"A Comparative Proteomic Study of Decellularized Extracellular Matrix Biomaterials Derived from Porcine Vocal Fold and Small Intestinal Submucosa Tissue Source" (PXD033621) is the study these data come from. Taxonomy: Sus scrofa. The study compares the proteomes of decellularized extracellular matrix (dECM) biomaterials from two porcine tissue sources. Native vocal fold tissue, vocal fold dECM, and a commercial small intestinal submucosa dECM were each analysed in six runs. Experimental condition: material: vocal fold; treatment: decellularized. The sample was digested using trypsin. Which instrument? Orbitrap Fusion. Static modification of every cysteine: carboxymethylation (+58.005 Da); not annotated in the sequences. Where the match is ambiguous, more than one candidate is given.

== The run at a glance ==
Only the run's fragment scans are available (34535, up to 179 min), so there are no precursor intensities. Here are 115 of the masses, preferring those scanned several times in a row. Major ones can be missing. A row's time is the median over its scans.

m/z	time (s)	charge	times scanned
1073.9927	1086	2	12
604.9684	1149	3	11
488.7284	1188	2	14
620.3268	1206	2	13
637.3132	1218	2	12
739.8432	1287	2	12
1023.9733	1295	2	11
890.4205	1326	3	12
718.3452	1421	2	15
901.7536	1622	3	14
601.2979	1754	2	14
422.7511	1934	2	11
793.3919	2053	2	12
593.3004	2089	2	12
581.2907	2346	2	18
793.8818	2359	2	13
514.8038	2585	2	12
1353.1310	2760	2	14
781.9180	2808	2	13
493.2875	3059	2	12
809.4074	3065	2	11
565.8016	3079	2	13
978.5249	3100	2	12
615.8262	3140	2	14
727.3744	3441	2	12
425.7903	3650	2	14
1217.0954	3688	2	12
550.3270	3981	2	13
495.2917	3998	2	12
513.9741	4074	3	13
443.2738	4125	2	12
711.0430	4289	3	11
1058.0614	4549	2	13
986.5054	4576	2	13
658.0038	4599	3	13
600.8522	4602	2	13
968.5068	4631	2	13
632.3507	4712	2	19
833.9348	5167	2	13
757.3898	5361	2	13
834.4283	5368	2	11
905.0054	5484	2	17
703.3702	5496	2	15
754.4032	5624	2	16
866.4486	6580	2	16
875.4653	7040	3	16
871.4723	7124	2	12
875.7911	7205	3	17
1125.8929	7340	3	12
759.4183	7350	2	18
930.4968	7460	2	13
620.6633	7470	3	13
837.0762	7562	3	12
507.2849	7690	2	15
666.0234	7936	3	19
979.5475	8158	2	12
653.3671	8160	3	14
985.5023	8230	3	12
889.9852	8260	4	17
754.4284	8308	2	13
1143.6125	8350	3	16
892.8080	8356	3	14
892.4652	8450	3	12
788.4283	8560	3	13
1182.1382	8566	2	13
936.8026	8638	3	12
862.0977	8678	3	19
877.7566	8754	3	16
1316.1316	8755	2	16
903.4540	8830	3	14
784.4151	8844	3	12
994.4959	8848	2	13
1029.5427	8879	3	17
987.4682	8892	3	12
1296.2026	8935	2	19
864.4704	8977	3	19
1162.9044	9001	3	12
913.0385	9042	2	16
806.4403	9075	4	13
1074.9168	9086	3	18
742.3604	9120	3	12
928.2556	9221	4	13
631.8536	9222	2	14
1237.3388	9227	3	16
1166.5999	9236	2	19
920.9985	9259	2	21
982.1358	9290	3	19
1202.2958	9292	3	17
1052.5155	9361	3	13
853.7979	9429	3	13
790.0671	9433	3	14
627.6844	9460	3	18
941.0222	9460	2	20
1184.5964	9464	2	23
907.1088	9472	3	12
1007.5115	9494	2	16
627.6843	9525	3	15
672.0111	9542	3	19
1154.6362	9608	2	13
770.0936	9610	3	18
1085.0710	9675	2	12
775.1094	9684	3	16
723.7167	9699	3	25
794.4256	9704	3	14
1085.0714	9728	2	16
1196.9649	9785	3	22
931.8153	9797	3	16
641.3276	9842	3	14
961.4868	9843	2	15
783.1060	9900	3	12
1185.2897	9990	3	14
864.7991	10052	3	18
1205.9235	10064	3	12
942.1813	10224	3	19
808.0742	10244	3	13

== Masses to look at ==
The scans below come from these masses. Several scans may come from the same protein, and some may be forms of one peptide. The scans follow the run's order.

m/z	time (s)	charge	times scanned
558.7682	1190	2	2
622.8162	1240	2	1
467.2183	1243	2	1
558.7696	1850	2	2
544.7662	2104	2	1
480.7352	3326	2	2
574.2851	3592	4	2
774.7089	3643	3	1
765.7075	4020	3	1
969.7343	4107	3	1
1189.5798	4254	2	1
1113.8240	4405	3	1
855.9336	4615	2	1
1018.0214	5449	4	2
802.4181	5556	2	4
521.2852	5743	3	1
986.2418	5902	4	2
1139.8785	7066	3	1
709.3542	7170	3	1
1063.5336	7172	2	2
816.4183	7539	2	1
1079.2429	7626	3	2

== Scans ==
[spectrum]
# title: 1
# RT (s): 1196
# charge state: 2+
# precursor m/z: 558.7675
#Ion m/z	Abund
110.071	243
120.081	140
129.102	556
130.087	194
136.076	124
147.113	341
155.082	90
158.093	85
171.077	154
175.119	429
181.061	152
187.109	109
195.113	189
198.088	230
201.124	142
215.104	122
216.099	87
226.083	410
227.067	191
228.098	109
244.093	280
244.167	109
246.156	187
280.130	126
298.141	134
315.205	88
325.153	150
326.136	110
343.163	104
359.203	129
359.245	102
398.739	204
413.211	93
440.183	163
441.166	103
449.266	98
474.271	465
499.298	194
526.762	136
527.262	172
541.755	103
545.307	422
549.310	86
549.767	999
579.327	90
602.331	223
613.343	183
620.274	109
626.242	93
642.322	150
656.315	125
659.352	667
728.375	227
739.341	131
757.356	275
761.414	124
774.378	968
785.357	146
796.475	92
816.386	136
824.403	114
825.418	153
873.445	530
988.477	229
Identified fragments: y(1) (175.12), y(2) (246.16), y(3) (359.25), y(4) (474.27), y(5) (545.31), y(6) (659.35), y(7) (774.38), y(8) (873.45), y(9) (988.48), b(2) (244.09), b(3) (343.16), y(1)-NH3 (158.09), y(6)-NH3 (642.32), y(7)-NH3 (757.36), b(2)-H2O (226.08), b(2)-NH3 (227.07), b(3)-H2O (325.15), b(3)-NH3 (326.14), b(4)-H2O (440.18), b(4)-NH3 (441.17), b(6)-NH3 (626.24), a(2) (216.10), prec-H2O++ (549.77), DV-CO internal (187.11), DV internal (215.10)
ID: QDVDNAS(fo)LAR 90%
Protein: Vimentin (VIM, P02543)

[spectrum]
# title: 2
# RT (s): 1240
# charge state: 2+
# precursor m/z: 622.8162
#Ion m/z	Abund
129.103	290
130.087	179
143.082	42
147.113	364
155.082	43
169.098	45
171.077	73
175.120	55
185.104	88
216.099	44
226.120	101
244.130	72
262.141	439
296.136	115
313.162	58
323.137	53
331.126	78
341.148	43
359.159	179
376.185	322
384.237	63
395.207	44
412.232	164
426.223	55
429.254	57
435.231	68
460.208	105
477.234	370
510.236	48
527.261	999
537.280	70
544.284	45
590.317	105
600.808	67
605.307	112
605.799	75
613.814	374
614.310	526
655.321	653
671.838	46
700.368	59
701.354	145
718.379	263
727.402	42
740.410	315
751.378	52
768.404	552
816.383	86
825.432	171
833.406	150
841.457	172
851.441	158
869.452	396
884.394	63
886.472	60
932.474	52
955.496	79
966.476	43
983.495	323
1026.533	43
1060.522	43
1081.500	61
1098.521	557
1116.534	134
Identified fragments: y(1) (147.11), y(2) (262.14), y(3) (376.19), y(4) (477.23), y(5) (590.32), y(6) (718.38), y(7) (833.41), y(8) (932.47), y(9) (1060.52), b(1) (185.10), b(2) (313.16), b(3) (412.23), b(4) (527.26), b(5) (655.32), b(6) (768.40), b(7) (869.45), b(7)++ (435.23), b(8) (983.50), b(9) (1098.52), y(1)-H2O (129.10), y(1)-NH3 (130.09), y(2)-H2O (244.13), y(3)-NH3 (359.16), y(4)-NH3 (460.21), y(6)-H2O (700.37), y(6)-NH3 (701.35), y(7)-NH3 (816.38), b(2)-NH3 (296.14), b(3)-NH3 (395.21), b(4)-NH3 (510.24), b(6)-NH3 (751.38), b(7)-H2O (851.44), b(7)-H2O++ (426.22), b(8)-NH3 (966.48), b(9)-NH3 (1081.50), a(3) (384.24), a(6) (740.41), a(7) (841.46), a(8) (955.50), prec-H2O++ (613.81), prec-NH3++ (614.31), TN internal (216.10), TND internal (331.13)
ID: (fo)-RQVDQLTNDK 90%
Protein: Vimentin (VIM, P02543)

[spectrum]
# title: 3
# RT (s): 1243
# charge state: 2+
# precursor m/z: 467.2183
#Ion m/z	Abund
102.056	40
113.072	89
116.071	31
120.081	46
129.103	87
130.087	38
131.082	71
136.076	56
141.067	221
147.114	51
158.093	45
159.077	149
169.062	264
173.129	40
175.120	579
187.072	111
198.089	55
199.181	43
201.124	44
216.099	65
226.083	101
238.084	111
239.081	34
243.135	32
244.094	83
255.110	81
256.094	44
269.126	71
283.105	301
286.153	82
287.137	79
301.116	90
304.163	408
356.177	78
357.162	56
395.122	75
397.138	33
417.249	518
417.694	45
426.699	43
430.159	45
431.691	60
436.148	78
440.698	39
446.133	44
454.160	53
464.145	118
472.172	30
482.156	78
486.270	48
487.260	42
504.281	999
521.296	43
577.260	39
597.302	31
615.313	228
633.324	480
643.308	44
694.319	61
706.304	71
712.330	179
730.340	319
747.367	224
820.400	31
Identified fragments: y(1) (175.12), y(2) (304.16), y(3) (417.25), y(4) (504.28), y(5) (633.32), y(6) (747.37), b(2) (187.07), b(3) (301.12), b(4) (430.16), y(1)-NH3 (158.09), y(2)-H2O (286.15), y(2)-NH3 (287.14), y(4)-H2O (486.27), y(5)-H2O (615.31), y(6)-NH3 (730.34), b(2)-H2O (169.06), b(3)-H2O (283.11), a(2) (159.08), SL-CO internal (173.13), TN-H2O internal (198.09), SL internal (201.12), TN internal (216.10), NE-H2O internal (226.08), LE internal (243.14), NE internal (244.09), imm(E) (102.06)
ID: (fo)-GTNESLER 90%
Protein: Vimentin (VIM, P02543)

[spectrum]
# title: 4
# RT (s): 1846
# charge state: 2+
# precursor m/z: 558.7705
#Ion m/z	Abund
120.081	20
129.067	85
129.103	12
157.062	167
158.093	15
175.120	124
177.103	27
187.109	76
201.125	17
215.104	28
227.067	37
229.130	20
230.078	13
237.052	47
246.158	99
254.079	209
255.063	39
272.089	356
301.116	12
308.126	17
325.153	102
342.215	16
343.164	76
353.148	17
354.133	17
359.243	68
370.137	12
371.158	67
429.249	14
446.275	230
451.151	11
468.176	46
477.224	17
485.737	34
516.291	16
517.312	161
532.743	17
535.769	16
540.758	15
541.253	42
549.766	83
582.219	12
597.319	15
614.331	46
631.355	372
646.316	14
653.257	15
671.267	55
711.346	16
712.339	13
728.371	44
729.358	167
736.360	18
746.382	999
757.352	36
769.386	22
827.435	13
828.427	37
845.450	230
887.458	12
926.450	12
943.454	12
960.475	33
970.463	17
Same precursor as scan 1, but 11 min later. A modification may sit on another residue here, which would move the fragments between the two sites. Shared peaks include scan 1's y(1), y(2) and y(3).
Identified fragments: y(1) (175.12), y(2) (246.16), y(3) (359.24), y(4) (446.28), y(5) (517.31), y(6) (631.36), y(7) (746.38), y(8) (845.45), y(9) (960.48), b(1) (157.06), b(2) (272.09), b(3) (371.16), b(6) (671.27), y(1)-NH3 (158.09), y(2)-NH3 (229.13), y(3)-NH3 (342.22), y(4)-NH3 (429.25), y(6)-NH3 (614.33), y(7)-H2O (728.37), y(7)-NH3 (729.36), y(8)-H2O (827.44), y(8)-NH3 (828.43), y(9)-NH3 (943.45), b(2)-H2O (254.08), b(2)-NH3 (255.06), b(3)-H2O (353.15), b(3)-NH3 (354.13), b(4)-H2O (468.18), b(5)-H2O (582.22), b(6)-H2O (653.26), a(1) (129.07), a(3) (343.16), prec-H2O++ (549.77), DV-CO internal (187.11), SL internal (201.13), DV internal (215.10), DN internal (230.08), DNA internal (301.12)
ID: (fo)-QDVDNASLAR 85%
Protein: Vimentin (VIM, P02543)

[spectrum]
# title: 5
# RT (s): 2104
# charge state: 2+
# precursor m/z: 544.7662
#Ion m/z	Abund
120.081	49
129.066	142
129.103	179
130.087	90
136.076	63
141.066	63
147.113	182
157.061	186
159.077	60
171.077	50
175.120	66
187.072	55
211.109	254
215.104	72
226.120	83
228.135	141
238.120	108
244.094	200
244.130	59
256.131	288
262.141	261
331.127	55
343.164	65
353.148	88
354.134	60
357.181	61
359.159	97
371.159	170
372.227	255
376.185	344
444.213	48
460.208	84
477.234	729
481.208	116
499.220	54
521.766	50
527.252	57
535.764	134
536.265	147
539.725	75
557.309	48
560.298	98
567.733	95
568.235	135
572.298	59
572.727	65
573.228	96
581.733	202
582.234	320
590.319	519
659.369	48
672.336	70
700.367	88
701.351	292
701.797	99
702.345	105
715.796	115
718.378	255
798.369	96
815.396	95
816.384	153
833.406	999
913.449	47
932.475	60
Against scan 2, this peptide measures about 156.10 Da lighter. The peaks in common include that scan's y(1), y(2), y(3), y(4), y(5), y(6), y(7) and y(8). Shifted by that mass: that scan's b(2) to 157.06 (b(1) here), b(3) to 256.13 (b(2) here), b(4) to 371.16 (b(3) here), b(5) to 499.22 (b(4) here).
Identified fragments: y(1) (147.11), y(2) (262.14), y(3) (376.19), y(4) (477.23), y(5) (590.32), y(6) (718.38), y(7) (833.41), y(8) (932.48), b(1) (157.06), b(2) (256.13), b(3) (371.16), b(4) (499.22), y(1)-H2O (129.10), y(1)-NH3 (130.09), y(2)-H2O (244.13), y(3)-NH3 (359.16), y(4)-NH3 (460.21), y(6)-H2O (700.37), y(6)-NH3 (701.35), y(7)-H2O (815.40), y(7)-NH3 (816.38), b(2)-H2O (238.12), b(3)-H2O (353.15), b(3)-NH3 (354.13), b(4)-H2O (481.21), a(1) (129.07), a(2) (228.14), a(3) (343.16), prec-H2O++ (535.76), VD internal (215.10), DQ internal (244.09), TND internal (331.13), DQL internal (357.18), LTND internal (444.21), prec-H2O++ M+1 (536.27)
ID: (fo)-QVDQLTNDK 90%
Protein: Vimentin (VIM, P02543)

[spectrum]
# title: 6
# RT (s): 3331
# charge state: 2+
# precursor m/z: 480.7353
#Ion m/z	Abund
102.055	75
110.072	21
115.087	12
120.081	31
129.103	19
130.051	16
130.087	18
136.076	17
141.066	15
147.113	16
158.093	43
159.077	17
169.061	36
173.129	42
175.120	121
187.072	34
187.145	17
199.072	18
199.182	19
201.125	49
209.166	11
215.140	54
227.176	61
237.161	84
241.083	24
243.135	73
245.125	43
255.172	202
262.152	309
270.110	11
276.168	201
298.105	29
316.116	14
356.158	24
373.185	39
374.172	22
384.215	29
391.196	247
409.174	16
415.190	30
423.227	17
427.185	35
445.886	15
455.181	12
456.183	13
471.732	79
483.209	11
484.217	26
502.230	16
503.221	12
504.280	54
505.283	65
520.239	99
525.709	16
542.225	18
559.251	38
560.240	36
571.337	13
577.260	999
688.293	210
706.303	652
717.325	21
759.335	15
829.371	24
Identified fragments: y(1) (175.12), y(2) (262.15), y(3) (391.20), y(4) (520.24), y(5) (577.26), y(6) (706.30), b(2) (255.17), b(3) (384.22), y(1)-NH3 (158.09), y(2)-NH3 (245.13), y(3)-H2O (373.19), y(3)-NH3 (374.17), y(4)-H2O (502.23), y(5)-H2O (559.25), y(6)-H2O (688.29), b(2)-H2O (237.16), b(4)-H2O (423.23), a(2) (227.18), prec-H2O++ (471.73), EG-CO internal (159.08), EG-H2O internal (169.06), EG internal (187.07), LE-CO internal (215.14), LE internal (243.14), EGE-H2O internal (298.11), EGE internal (316.12), imm(E) (102.06)
ID: (fo)-LLEGEESR 80%
Protein: Vimentin (VIM, P02543) (or a close relative), if the peptide is right

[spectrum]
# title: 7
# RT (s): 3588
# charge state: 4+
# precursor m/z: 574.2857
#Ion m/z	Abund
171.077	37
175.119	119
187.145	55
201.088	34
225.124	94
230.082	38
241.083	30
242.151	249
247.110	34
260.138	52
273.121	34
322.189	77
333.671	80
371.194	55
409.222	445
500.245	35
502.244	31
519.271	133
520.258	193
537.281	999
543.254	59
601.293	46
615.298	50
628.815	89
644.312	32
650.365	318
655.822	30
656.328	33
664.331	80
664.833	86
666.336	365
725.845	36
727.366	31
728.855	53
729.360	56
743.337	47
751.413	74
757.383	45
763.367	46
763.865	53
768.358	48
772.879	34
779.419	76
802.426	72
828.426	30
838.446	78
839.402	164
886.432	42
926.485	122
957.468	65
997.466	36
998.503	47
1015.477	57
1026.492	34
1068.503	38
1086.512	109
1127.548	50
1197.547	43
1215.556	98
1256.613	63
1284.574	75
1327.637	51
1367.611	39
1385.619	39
Identified fragments: y(1) (175.12), y(2) (322.19), y(3) (409.22), y(4) (537.28), y(5) (650.37), y(6) (751.41), y(7) (838.45), b(2) (242.15), b(3) (371.19), b(5) (601.29), b(10) (1256.61), b(10)++ (628.82), b(11)++ (664.33), b(12)++ (728.86), y(4)-H2O (519.27), y(4)-NH3 (520.26), y(4)-H2O++ (260.14), b(2)-NH3 (225.12), b(11)-NH3++ (655.82), b(13)-H2O++ (763.37), EA internal (201.09), QREE internal (543.25), b(11)-NH3++ M+1 (656.33), b(11)++ M+1 (664.83), b(12)++ M+1 (729.36), b(13)-H2O++ M+1 (763.87)
ID: LQEETLQREEAESTLQSFR 99%
Protein: Vimentin (VIM, P02543)

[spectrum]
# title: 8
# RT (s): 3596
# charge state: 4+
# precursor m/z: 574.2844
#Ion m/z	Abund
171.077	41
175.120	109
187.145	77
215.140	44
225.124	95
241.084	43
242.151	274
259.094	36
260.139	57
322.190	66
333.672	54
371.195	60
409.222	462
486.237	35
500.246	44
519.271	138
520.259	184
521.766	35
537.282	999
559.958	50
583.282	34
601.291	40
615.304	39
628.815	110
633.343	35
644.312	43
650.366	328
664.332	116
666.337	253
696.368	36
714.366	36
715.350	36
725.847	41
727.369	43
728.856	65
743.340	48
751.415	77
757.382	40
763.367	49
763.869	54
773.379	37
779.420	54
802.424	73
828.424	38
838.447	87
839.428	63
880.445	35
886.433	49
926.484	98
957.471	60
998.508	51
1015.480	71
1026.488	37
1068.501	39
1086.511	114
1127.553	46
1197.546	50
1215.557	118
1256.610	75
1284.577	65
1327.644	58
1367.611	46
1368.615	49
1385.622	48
Same precursor as scan 7 and at about the same time. Recurring here: scan 7's b(12)++, y(1), y(2), y(3), y(4), y(5), y(6) and y(7).
Identified fragments: y(1) (175.12), y(2) (322.19), y(3) (409.22), y(4) (537.28), y(5) (650.37), y(6) (751.42), y(7) (838.45), b(2) (242.15), b(3) (371.20), b(5) (601.29), b(6) (714.37), b(10) (1256.61), b(10)++ (628.82), b(11) (1327.64), b(11)++ (664.33), b(12)++ (728.86), y(4)-H2O (519.27), y(4)-NH3 (520.26), y(4)-H2O++ (260.14), y(5)-NH3 (633.34), b(2)-NH3 (225.12), b(5)-H2O (583.28), b(6)-H2O (696.37), b(13)-H2O++ (763.37), TL-CO internal (187.15), TL internal (215.14), EE-H2O internal (241.08), EE internal (259.09), REEA internal (486.24), b(13)-H2O++ M+1 (763.87)
ID: LQEETLQREEAESTLQSFR 99%
Protein: Vimentin (VIM, P02543)

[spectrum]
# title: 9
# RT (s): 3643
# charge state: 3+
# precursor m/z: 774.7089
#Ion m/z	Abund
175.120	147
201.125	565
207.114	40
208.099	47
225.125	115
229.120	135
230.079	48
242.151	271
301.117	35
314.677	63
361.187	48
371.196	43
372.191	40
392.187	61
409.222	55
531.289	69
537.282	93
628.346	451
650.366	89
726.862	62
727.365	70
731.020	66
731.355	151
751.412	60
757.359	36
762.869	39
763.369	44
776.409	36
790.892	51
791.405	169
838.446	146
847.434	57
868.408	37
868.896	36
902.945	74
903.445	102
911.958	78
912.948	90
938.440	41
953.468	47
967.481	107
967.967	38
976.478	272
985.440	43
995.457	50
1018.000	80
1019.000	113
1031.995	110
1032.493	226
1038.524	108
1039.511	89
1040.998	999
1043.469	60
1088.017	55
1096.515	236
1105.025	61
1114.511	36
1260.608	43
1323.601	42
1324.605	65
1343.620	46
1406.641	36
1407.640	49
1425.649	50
Relative to scan 7, the neutral mass is about 27.99 Da heavier. Recurring here: scan 7's b(2), b(3), y(1), y(3), y(4), y(5), y(6) and y(7).
Identified fragments: y(1) (175.12), y(3) (409.22), y(4) (537.28), y(5) (650.37), y(6) (751.41), y(7) (838.45), y(8) (967.48), y(9) (1038.52), y(12)++ (726.86), y(13)++ (790.89), y(14)++ (847.43), y(15)++ (911.96), y(16)++ (976.48), y(17)++ (1041.00), y(18)++ (1105.03), b(2) (242.15), b(3) (371.20), y(15)-H2O++ (902.95), y(15)-NH3++ (903.45), y(16)-NH3++ (967.97), y(17)-H2O++ (1032.00), y(17)-NH3++ (1032.49), y(18)-NH3++ (1096.52), b(2)-NH3 (225.13), y(12)++ M+1 (727.37)
ID: LQEET(fo)LQREEAESTLQSFR 90%
Protein: Vimentin (VIM, P02543)

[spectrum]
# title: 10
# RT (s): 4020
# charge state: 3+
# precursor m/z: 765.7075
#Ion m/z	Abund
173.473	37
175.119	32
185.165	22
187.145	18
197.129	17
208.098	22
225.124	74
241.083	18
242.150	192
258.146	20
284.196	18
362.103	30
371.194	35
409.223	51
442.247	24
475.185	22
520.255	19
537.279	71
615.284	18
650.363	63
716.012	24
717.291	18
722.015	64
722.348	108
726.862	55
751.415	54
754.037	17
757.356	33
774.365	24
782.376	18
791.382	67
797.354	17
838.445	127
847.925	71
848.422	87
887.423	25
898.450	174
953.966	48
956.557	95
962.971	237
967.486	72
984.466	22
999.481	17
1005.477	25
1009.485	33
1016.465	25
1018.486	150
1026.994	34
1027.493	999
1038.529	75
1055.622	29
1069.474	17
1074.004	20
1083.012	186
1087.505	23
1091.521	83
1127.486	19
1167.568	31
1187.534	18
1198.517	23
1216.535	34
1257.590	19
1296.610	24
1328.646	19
Compared with scan 7, the neutral mass is about 0.99 Da heavier. Shared peaks include that scan's b(2), b(3), y(1), y(3), y(4), y(5), y(6) and y(7). Moved by the same mass: that scan's b(10) to 1257.59.
Identified fragments: y(1) (175.12), y(3) (409.22), y(4) (537.28), y(5) (650.36), y(6) (751.42), y(7) (838.45), y(8) (967.49), y(9) (1038.53), y(10) (1167.57), y(11) (1296.61), y(12)++ (726.86), y(13)++ (791.38), y(14)++ (847.93), y(15)++ (898.45), y(16)++ (962.97), y(17)++ (1027.49), y(18)++ (1091.52), b(2) (242.15), b(3) (371.19), b(10) (1257.59), b(11) (1328.65), y(4)-NH3 (520.26), y(13)-H2O++ (782.38), y(16)-H2O++ (953.97), y(17)-H2O++ (1018.49), y(18)-NH3++ (1083.01), b(2)-NH3 (225.12), y(14)++ M+1 (848.42)
ID: LQEETLQ(deam)REEAESTLQSFR 99%
Protein: Vimentin (VIM, P02543)

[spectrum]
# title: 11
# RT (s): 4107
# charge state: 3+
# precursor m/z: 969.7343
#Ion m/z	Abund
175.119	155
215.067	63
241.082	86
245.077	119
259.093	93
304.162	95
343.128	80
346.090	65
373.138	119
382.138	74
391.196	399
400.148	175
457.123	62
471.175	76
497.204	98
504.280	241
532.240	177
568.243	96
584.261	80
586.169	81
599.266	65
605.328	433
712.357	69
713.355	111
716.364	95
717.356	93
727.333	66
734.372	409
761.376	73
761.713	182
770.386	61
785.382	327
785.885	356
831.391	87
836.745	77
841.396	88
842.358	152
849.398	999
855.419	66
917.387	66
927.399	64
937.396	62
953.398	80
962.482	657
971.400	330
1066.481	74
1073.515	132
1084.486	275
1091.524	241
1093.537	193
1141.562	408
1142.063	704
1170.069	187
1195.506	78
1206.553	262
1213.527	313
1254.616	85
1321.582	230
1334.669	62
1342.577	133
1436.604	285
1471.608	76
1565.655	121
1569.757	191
Identified fragments: y(1) (175.12), y(2) (304.16), y(3) (391.20), y(4) (504.28), y(5) (605.33), y(6) (734.37), y(7) (849.40), y(8) (962.48), y(9) (1091.52), y(10) (1206.55), y(11) (1321.58), y(12) (1436.60), y(13) (1565.66), b(4) (373.14), b(7) (727.33), b(8) (842.36), b(9) (971.40), b(10) (1084.49), b(11) (1213.53), b(12) (1342.58), b(13) (1471.61), y(6)-H2O (716.36), y(7)-H2O (831.39), y(9)-H2O (1073.52), b(9)-H2O (953.40), b(10)-H2O (1066.48), b(11)-H2O (1195.51), EE-H2O internal (241.08), ED internal (245.08), EE internal (259.09), DDD internal (346.09), PEDE internal (471.18), PEDEL internal (584.26)
ID: GDAEKPEDELEEEDDDELDETLSER 99%
Protein: Mitochondrial import receptor subunit TOM22 homolog (A0A8D1QHQ9)

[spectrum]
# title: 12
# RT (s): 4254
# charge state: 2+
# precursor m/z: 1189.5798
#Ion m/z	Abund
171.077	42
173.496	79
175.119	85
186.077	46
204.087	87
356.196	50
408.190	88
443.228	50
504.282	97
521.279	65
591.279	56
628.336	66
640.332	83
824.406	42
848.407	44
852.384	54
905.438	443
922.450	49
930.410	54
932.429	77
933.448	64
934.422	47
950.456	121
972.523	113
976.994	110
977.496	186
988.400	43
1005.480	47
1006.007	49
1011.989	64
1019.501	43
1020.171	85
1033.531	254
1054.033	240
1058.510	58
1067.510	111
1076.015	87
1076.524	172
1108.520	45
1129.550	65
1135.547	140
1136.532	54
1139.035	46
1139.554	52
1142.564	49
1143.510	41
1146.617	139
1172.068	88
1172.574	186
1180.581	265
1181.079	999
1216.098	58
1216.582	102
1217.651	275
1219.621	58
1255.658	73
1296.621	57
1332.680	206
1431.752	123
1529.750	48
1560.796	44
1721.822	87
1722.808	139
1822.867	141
Identified fragments: y(1) (175.12), y(4) (504.28), y(7) (848.41), y(8) (905.44), y(9) (1033.53), y(10) (1146.62), y(11) (1217.65), y(12) (1332.68), y(13) (1431.75), y(14) (1560.80), y(15) (1721.82), y(16) (1822.87), y(18)++ (1011.99), y(19)++ (1076.02), b(3) (356.20), b(4) (443.23), y(19)-NH3++ (1067.51), b(6)-NH3 (640.33), b(10)-H2O (1143.51), prec-H2O++ (1180.58), prec-NH3++ (1181.08), y(19)++ M+1 (1076.52)
ID: QVQSLTCEVDALKGTNESLER 99%
Protein: Vimentin (VIM, P02543)

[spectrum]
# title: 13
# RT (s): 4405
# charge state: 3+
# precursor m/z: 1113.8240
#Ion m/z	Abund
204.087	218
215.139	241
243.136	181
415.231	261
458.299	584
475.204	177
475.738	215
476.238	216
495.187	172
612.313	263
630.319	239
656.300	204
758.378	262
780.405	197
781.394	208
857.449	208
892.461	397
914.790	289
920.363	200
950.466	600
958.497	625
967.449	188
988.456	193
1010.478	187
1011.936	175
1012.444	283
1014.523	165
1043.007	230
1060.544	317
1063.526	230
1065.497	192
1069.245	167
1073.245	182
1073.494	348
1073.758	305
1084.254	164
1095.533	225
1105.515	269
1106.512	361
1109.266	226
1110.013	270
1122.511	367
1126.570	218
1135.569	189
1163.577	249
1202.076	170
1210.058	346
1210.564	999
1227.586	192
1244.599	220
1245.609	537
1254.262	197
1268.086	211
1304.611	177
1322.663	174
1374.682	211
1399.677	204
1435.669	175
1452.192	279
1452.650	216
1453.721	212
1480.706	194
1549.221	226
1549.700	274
Identified fragments: y(5) (415.23), y(7) (630.32), y(8) (758.38), y(9) (857.45), y(10) (958.50), y(13) (1245.61), y(19)++ (1010.48), y(23)++ (1210.56), y(24)++ (1268.09), b(2) (243.14), b(8) (920.36), y(7)-H2O (612.31), y(21)-NH3++ (1110.01), a(2) (215.14)
ID: IEFDNDADPSSESKEDQ(deam)WMGVTVQSQGPGGK 85%
Protein: Integrin alpha-6 (A0A8D0U0F9)

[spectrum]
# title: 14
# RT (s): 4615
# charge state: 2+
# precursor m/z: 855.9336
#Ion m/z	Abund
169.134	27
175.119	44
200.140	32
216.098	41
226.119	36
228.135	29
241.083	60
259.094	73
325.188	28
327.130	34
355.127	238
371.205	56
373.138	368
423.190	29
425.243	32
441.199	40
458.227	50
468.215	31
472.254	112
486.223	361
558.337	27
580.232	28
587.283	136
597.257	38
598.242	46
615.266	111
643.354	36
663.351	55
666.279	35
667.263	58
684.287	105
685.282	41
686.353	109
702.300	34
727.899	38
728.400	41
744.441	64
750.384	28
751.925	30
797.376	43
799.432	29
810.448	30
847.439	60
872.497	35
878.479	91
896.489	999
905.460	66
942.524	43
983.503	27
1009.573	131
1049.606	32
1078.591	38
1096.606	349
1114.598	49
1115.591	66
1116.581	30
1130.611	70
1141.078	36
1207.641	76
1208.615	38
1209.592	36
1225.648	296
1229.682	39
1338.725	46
Identified fragments: y(3) (371.21), y(4) (472.25), y(5) (587.28), y(6) (686.35), y(7) (799.43), y(8) (896.49), y(9) (1009.57), y(10) (1096.61), y(11) (1225.65), y(12) (1338.73), b(2) (259.09), b(3) (373.14), b(4) (486.22), b(5) (615.27), b(6) (702.30), y(8)-H2O (878.48), y(10)-H2O (1078.59), y(11)-H2O (1207.64), y(11)-NH3 (1208.62), b(2)-H2O (241.08), b(3)-H2O (355.13), b(4)-H2O (468.22), b(5)-H2O (597.26), b(5)-NH3 (598.24), b(6)-H2O (684.29), b(7)-H2O (797.38), a(4) (458.23), NL-CO internal (200.14), TN internal (216.10), NL internal (228.14), PLVD internal (425.24), PLVDTH internal (663.35)
ID: (fo)-ETNLESLPLVDTHSK 85%
Protein: Vimentin (VIM, P02543)

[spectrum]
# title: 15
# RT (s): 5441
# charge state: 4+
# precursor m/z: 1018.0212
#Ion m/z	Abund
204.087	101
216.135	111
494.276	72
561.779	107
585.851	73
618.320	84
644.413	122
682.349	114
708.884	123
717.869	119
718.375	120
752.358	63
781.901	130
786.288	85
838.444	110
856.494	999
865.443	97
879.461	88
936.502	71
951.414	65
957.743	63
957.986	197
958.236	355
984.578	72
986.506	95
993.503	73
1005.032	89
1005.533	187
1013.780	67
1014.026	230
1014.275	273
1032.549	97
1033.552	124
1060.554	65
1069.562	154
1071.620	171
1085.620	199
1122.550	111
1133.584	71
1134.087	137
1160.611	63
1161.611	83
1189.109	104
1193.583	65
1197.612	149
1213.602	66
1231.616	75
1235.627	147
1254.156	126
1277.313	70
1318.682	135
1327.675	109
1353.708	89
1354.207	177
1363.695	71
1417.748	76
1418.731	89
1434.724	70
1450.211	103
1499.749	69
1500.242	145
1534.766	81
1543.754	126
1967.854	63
Identified fragments: y(6) (644.41), y(8) (856.49), y(9) (984.58), y(10) (1071.62), y(11)++ (585.85), y(13)++ (708.88), y(17)++ (936.50), y(18)++ (1005.03), y(20)++ (1133.58), y(21)++ (1197.61), y(22)++ (1254.16), y(24)++ (1353.71), y(25)++ (1417.75), b(4) (494.28), b(6) (752.36), b(7) (865.44), b(8) (993.50), b(9) (1122.55), b(9)++ (561.78), b(10) (1235.63), b(10)++ (618.32), b(11) (1363.70), b(11)++ (682.35), b(12) (1434.72), b(12)++ (717.87), b(13)++ (781.90), b(14)++ (838.44), b(24)++ (1450.21), b(25)++ (1499.75), y(19)-NH3++ (1060.55), y(21)-NH3++ (1189.11), b(16)-H2O++ (957.99), b(26)-NH3++ (1534.77), prec-NH3++++ (1013.78), SK internal (216.14), b(12)++ M+1 (718.38), y(18)++ M+1 (1005.53), prec-NH3++++ M+1 (1014.03), prec-NH3++++ M+2 (1014.28), y(20)++ M+1 (1134.09), y(24)++ M+1 (1354.21), b(25)++ M+1 (1500.24)
ID: KLHDEEIQELQAQIQEQHVQIDMDVSKPDLTAALR 99%
Protein: Vimentin (VIM, P02543)

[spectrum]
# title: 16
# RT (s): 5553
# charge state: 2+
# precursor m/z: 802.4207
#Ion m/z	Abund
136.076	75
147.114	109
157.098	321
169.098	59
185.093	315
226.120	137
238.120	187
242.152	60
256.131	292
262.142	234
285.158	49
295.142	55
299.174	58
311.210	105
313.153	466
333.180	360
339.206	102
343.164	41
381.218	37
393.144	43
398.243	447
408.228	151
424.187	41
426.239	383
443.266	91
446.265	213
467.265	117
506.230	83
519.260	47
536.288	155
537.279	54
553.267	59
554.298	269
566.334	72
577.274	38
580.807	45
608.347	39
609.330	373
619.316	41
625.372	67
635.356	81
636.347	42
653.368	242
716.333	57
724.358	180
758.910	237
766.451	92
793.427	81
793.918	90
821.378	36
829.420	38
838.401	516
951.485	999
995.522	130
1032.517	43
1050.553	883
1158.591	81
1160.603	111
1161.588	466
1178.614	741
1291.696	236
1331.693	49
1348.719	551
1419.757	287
Identified fragments: y(1) (147.11), y(2) (262.14), y(3) (333.18), y(4) (446.27), y(5) (609.33), y(6) (724.36), y(7) (838.40), y(8) (951.49), y(9) (1050.55), y(10) (1178.61), y(11) (1291.70), y(12) (1348.72), y(13) (1419.76), y(14)++ (758.91), b(2) (185.09), b(3) (256.13), b(4) (313.15), b(5) (426.24), b(6) (554.30), b(7) (653.37), b(8) (766.45), b(10) (995.52), b(11) (1158.59), y(7)-NH3 (821.38), y(10)-H2O (1160.60), y(10)-NH3 (1161.59), y(10)-H2O++ (580.81), y(12)-NH3 (1331.69), b(3)-H2O (238.12), b(4)-H2O (295.14), b(5)-H2O (408.23), b(6)-H2O (536.29), b(7)-H2O (635.36), a(2) (157.10), a(4) (285.16), a(5) (398.24), a(7) (625.37), prec-H2O++ (793.43), prec-NH3++ (793.92), PA internal (169.10), PAG internal (226.12), LQ internal (242.15), GLQ internal (299.17), PAGL internal (339.21), LND internal (343.16), NDY internal (393.14), PAGLQ internal (467.27), LNDY internal (506.23), PAGLQV internal (566.33), imm(Y) (136.08)
ID: SPAGLQVLNDYLADK 99%
Protein: Elongation factor 1-beta (EEF1B, P29412)

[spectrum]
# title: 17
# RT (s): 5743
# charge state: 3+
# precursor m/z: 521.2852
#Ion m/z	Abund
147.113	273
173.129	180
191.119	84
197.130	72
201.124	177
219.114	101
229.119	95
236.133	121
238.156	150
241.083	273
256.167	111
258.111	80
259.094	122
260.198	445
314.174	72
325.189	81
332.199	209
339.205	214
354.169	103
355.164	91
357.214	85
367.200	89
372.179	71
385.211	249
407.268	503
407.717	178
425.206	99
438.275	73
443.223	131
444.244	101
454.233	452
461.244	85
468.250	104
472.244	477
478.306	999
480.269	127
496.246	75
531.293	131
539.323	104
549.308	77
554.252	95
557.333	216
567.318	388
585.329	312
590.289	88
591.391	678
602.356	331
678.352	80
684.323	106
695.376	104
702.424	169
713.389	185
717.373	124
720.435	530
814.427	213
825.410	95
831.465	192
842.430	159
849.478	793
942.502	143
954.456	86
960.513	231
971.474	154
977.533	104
Identified fragments: nothing assigned
ID: unassigned

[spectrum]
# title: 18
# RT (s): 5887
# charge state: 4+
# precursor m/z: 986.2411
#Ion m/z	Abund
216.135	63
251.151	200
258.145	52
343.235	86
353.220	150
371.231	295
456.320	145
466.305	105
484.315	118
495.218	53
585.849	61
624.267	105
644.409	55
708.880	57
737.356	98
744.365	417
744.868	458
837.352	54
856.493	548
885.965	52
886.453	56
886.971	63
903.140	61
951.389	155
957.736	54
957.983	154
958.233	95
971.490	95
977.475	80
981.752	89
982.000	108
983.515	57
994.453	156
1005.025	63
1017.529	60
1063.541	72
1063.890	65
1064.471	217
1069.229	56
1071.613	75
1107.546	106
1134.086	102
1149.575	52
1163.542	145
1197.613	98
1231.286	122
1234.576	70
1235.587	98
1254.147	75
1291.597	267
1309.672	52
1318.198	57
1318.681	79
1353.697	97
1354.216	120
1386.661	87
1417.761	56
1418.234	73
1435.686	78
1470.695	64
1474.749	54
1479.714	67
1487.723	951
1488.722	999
Against scan 15, this peptide measures about 127.12 Da lighter. The peaks in common include that scan's y(6), y(8), y(10), y(11)++, y(13)++, y(18)++, y(21)++ and y(22)++. Moved by the same mass, divided by the ion's charge: scan 15's b(24)++ to 1386.66 (b(23)++ here), y(25)++ to 1354.22 (y(24)++ here).
Identified fragments: y(6) (644.41), y(8) (856.49), y(10) (1071.61), y(11)++ (585.85), y(13)++ (708.88), y(16)++ (886.97), y(18)++ (1005.03), y(21)++ (1197.61), y(22)++ (1254.15), y(23)++ (1318.68), y(24)++ (1354.22), y(24)+++ (903.14), y(25)++ (1418.23), y(26)++ (1474.75), y(26)+++ (983.52), y(28)+++ (1069.23), y(32)+++ (1231.29), y(33)++++ (957.98), b(2) (251.15), b(4) (495.22), b(5) (624.27), b(6) (737.36), b(8) (994.45), b(9) (1107.55), b(10) (1235.59), b(12) (1435.69), b(19)++ (1149.58), b(23)++ (1386.66), b(25)++ (1479.71), y(23)-H2O++ (1309.67), b(25)-H2O++ (1470.70), prec-H2O++++ (981.75), prec-NH3++++ (982.00), y(33)++++ M+1 (958.23)
ID: LHDEEIQELQAQ(deam)IQEQHVQIDMDVSKPDLTAALR 85%; or LHDEEIQELQ(deam)AQIQEQHVQIDMDVSKPDLTAALR 10%
Protein: Vimentin (VIM, P02543)

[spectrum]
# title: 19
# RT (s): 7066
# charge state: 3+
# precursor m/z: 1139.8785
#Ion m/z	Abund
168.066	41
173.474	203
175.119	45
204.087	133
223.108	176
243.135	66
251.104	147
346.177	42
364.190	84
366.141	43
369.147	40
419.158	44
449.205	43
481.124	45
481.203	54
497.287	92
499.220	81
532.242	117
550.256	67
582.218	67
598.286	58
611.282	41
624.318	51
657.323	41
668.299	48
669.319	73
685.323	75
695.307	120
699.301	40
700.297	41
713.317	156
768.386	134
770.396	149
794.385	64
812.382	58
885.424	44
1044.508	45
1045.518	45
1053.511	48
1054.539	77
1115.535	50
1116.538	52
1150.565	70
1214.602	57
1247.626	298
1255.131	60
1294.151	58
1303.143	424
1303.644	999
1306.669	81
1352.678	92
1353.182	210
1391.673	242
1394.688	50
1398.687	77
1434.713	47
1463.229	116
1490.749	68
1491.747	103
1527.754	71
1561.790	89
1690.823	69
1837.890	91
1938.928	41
Identified fragments: y(1) (175.12), y(5) (657.32), y(6) (770.40), y(7) (885.42), y(9) (1053.51), y(10) (1150.57), y(11) (1247.63), y(11)++ (624.32), y(13) (1391.67), y(14) (1490.75), y(15) (1561.79), y(16) (1690.82), y(17) (1837.89), y(25)++ (1303.64), y(26)++ (1353.18), y(27)++ (1434.71), y(28)++ (1463.23), y(29)++ (1527.75), b(2) (251.10), b(3) (364.19), b(5) (550.26), b(6) (713.32), b(7) (812.38), y(20)-NH3++ (1045.52), b(3)-H2O (346.18), b(5)-H2O (532.24), b(6)-H2O (695.31), b(7)-H2O (794.39), a(2) (223.11), a(6) (685.32), IE internal (243.14), EGYV internal (449.21), y(14) M+1 (1491.75)
ID: SYIEGYVPSQ(deam)ADVAVFEAVSGPPPADLCHALR 50%
Protein: Elongation factor 1-beta (EEF1B, P29412), if the peptide is right

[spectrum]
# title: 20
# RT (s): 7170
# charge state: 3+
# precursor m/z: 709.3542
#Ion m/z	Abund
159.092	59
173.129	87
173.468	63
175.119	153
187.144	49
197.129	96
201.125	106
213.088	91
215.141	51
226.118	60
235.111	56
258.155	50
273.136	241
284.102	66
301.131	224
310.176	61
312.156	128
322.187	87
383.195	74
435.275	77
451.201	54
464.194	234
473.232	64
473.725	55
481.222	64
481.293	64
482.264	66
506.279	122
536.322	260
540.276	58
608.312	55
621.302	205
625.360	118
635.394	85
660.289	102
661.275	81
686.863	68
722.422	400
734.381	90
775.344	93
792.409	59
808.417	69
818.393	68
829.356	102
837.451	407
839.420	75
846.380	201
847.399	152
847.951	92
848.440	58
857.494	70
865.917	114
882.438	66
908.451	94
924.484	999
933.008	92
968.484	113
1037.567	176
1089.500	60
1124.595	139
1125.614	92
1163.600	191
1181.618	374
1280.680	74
Identified fragments: y(1) (175.12), y(2) (322.19), y(3) (435.28), y(4) (536.32), y(5) (635.39), y(6) (722.42), y(7) (837.45), y(8) (924.48), y(9) (1037.57), y(10) (1124.60), y(11) (1181.62), y(12) (1280.68), b(2) (301.13), b(3) (464.19), b(6) (775.34), b(7) (846.38), b(10) (1089.50), y(11)-H2O (1163.60), b(2)-NH3 (284.10), b(7)-NH3 (829.36), a(2) (273.14), SL-CO internal (173.13), TI-CO internal (187.14), TI-H2O internal (197.13), SL internal (201.13), PD internal (213.09), TI internal (215.14), PDV internal (312.16), PDVA internal (383.20), PDVAV internal (482.26), imm(W) (159.09)
ID: NWYPDVAVGSLSDSVTIFR 99%
Protein: Integrin alpha-6 (A0A8D0U0F9)

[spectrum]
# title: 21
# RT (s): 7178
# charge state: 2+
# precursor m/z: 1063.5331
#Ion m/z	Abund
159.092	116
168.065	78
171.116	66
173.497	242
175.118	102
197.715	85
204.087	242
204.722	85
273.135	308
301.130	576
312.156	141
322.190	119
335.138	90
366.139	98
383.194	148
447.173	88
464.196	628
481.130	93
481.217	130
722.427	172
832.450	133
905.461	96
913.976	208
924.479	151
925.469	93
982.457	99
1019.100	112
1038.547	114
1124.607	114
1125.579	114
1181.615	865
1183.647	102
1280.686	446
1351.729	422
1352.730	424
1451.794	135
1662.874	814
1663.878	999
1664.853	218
Same neutral mass as scan 20, at another charge and at about the same time. Shared peaks include scan 20's b(3), y(1), y(2), y(6), y(8), y(10), y(11) and y(12).
Identified fragments: y(1) (175.12), y(2) (322.19), y(6) (722.43), y(8) (924.48), y(10) (1124.61), y(11) (1181.62), y(12) (1280.69), y(13) (1351.73), y(16) (1662.87), b(2) (301.13), b(3) (464.20), b(3)-NH3 (447.17), a(2) (273.14), PDV internal (312.16), PDVA internal (383.19), imm(W) (159.09), y(13) M+1 (1352.73), y(16) M+1 (1663.88)
ID: NWYPDVAVGSLSDSVTIFR 99%
Protein: Integrin alpha-6 (A0A8D0U0F9)

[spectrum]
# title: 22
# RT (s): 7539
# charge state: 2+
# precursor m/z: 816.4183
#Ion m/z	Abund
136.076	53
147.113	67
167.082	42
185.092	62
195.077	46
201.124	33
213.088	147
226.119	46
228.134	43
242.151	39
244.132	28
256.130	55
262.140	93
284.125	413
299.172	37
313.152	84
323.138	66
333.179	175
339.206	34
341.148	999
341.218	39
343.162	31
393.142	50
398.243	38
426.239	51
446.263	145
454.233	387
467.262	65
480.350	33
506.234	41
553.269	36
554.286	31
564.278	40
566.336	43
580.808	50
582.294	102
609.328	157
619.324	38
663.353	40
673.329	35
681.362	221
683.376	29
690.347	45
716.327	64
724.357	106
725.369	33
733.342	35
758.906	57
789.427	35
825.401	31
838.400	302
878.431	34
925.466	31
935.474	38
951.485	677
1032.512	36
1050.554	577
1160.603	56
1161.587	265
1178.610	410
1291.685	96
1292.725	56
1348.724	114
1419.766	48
Relative to scan 16, the neutral mass is about 28.00 Da heavier. The peaks in common include that scan's y(7), y(8), y(9), y(10), y(11), y(12), y(13) and y(14)++. Moved by the same mass: that scan's b(2) to 213.09, b(3) to 284.13, b(4) to 341.15, b(5) to 454.23, b(6) to 582.29.
Identified fragments: y(1) (147.11), y(2) (262.14), y(3) (333.18), y(4) (446.26), y(5) (609.33), y(6) (724.36), y(7) (838.40), y(8) (951.49), y(9) (1050.55), y(10) (1178.61), y(11) (1291.69), y(12) (1348.72), y(13) (1419.77), y(14)++ (758.91), b(2) (213.09), b(3) (284.13), b(4) (341.15), b(5) (454.23), b(6) (582.29), b(7) (681.36), y(2)-H2O (244.13), y(10)-H2O (1160.60), y(10)-NH3 (1161.59), y(10)-H2O++ (580.81), b(2)-H2O (195.08), b(4)-H2O (323.14), b(6)-H2O (564.28), b(7)-H2O (663.35), a(2) (185.09), a(3) (256.13), a(4) (313.15), a(5) (426.24), PAG internal (226.12), QV internal (228.13), LQ internal (242.15), GLQ internal (299.17), PAGL internal (339.21), LQV internal (341.22), LND internal (343.16), NDY internal (393.14), GLQV internal (398.24), PAGLQ internal (467.26), PAGLQV internal (566.34), imm(Y) (136.08)
ID: (fo)-SPAGLQVLNDYLADK 85%
Protein: Elongation factor 1-beta (EEF1B, P29412)

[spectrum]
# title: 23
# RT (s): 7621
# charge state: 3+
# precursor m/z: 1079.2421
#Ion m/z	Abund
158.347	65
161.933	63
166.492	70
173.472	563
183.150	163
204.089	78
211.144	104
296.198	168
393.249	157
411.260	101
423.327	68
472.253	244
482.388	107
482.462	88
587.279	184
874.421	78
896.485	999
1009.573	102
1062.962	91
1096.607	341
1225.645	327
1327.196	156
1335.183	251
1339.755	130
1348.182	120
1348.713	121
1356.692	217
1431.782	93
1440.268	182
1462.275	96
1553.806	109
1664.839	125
Identified fragments: y(4) (472.25), y(5) (587.28), y(8) (896.49), y(9) (1009.57), y(10) (1096.61), y(11) (1225.65), y(14) (1553.81), y(24)++ (1356.69), b(4) (411.26), y(15)-H2O (1664.84), y(24)-NH3++ (1348.18), b(3)-H2O (296.20), b(4)-H2O (393.25), LP-CO internal (183.15), LP internal (211.14)
ID: ISLPLPN(deam)FSSLNLRETNLESLPLVDTHSK 40%; or ISLPLPNFSSLN(deam)LRETNLESLPLVDTHSK 30%; or ISLPLPNFSSLNLRETN(deam)LESLPLVDTHSK 20%
Protein: Vimentin (VIM, P02543)

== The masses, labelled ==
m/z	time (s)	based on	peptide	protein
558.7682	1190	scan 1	QDVDNAS(fo)LAR	VIM
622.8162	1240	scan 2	(fo)-RQVDQLTNDK	VIM
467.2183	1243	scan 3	(fo)-GTNESLER	VIM
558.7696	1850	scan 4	(fo)-QDVDNASLAR	VIM
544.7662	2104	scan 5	(fo)-QVDQLTNDK	VIM
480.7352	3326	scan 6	(fo)-LLEGEESR (uncertain)	VIM (or a close relative), if the peptide is right
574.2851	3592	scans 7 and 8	LQEETLQREEAESTLQSFR	VIM
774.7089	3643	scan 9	LQEET(fo)LQREEAESTLQSFR	VIM
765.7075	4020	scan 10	LQEETLQ(deam)REEAESTLQSFR	VIM
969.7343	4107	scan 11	GDAEKPEDELEEEDDDELDETLSER	Mitochondrial import receptor subunit TOM22 homolog (A0A8D1QHQ9)
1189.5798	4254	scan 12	QVQSLTCEVDALKGTNESLER	VIM
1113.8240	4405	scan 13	IEFDNDADPSSESKEDQ(deam)WMGVTVQSQGPGGK	Integrin alpha-6 (A0A8D0U0F9)
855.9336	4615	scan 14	(fo)-ETNLESLPLVDTHSK	VIM
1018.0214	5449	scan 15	KLHDEEIQELQAQIQEQHVQIDMDVSKPDLTAALR	VIM
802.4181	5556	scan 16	SPAGLQVLNDYLADK	EEF1B
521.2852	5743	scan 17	unlabelled	-
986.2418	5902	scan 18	LHDEEIQELQAQ(deam)IQEQHVQIDMDVSKPDLTAALR (site uncertain)	VIM
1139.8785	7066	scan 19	SYIEGYVPSQ(deam)ADVAVFEAVSGPPPADLCHALR (uncertain)	EEF1B, if the peptide is right
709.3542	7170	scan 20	NWYPDVAVGSLSDSVTIFR	Integrin alpha-6 (A0A8D0U0F9)
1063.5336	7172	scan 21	NWYPDVAVGSLSDSVTIFR	Integrin alpha-6 (A0A8D0U0F9)
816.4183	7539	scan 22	(fo)-SPAGLQVLNDYLADK	EEF1B
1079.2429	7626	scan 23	ISLPLPN(deam)FSSLNLRETNLESLPLVDTHSK (uncertain)	VIM

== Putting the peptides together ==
- Scans 1, 2, 3, 4, 5, 7, 8, 9, 10, 12, 14, 15, 18 and 23: 10 peptides of Vimentin (VIM, P02543). These scans cover residues 159-168, 189-217, 236-270, 322-342 and 411-439 of its 466 residues. Scan 6 may belong here too.
- Scans 13, 20 and 21: 2 peptides of Integrin alpha-6 (A0A8D0U0F9). These scans cover residues 97-127 and 484-502 of its 1130 residues.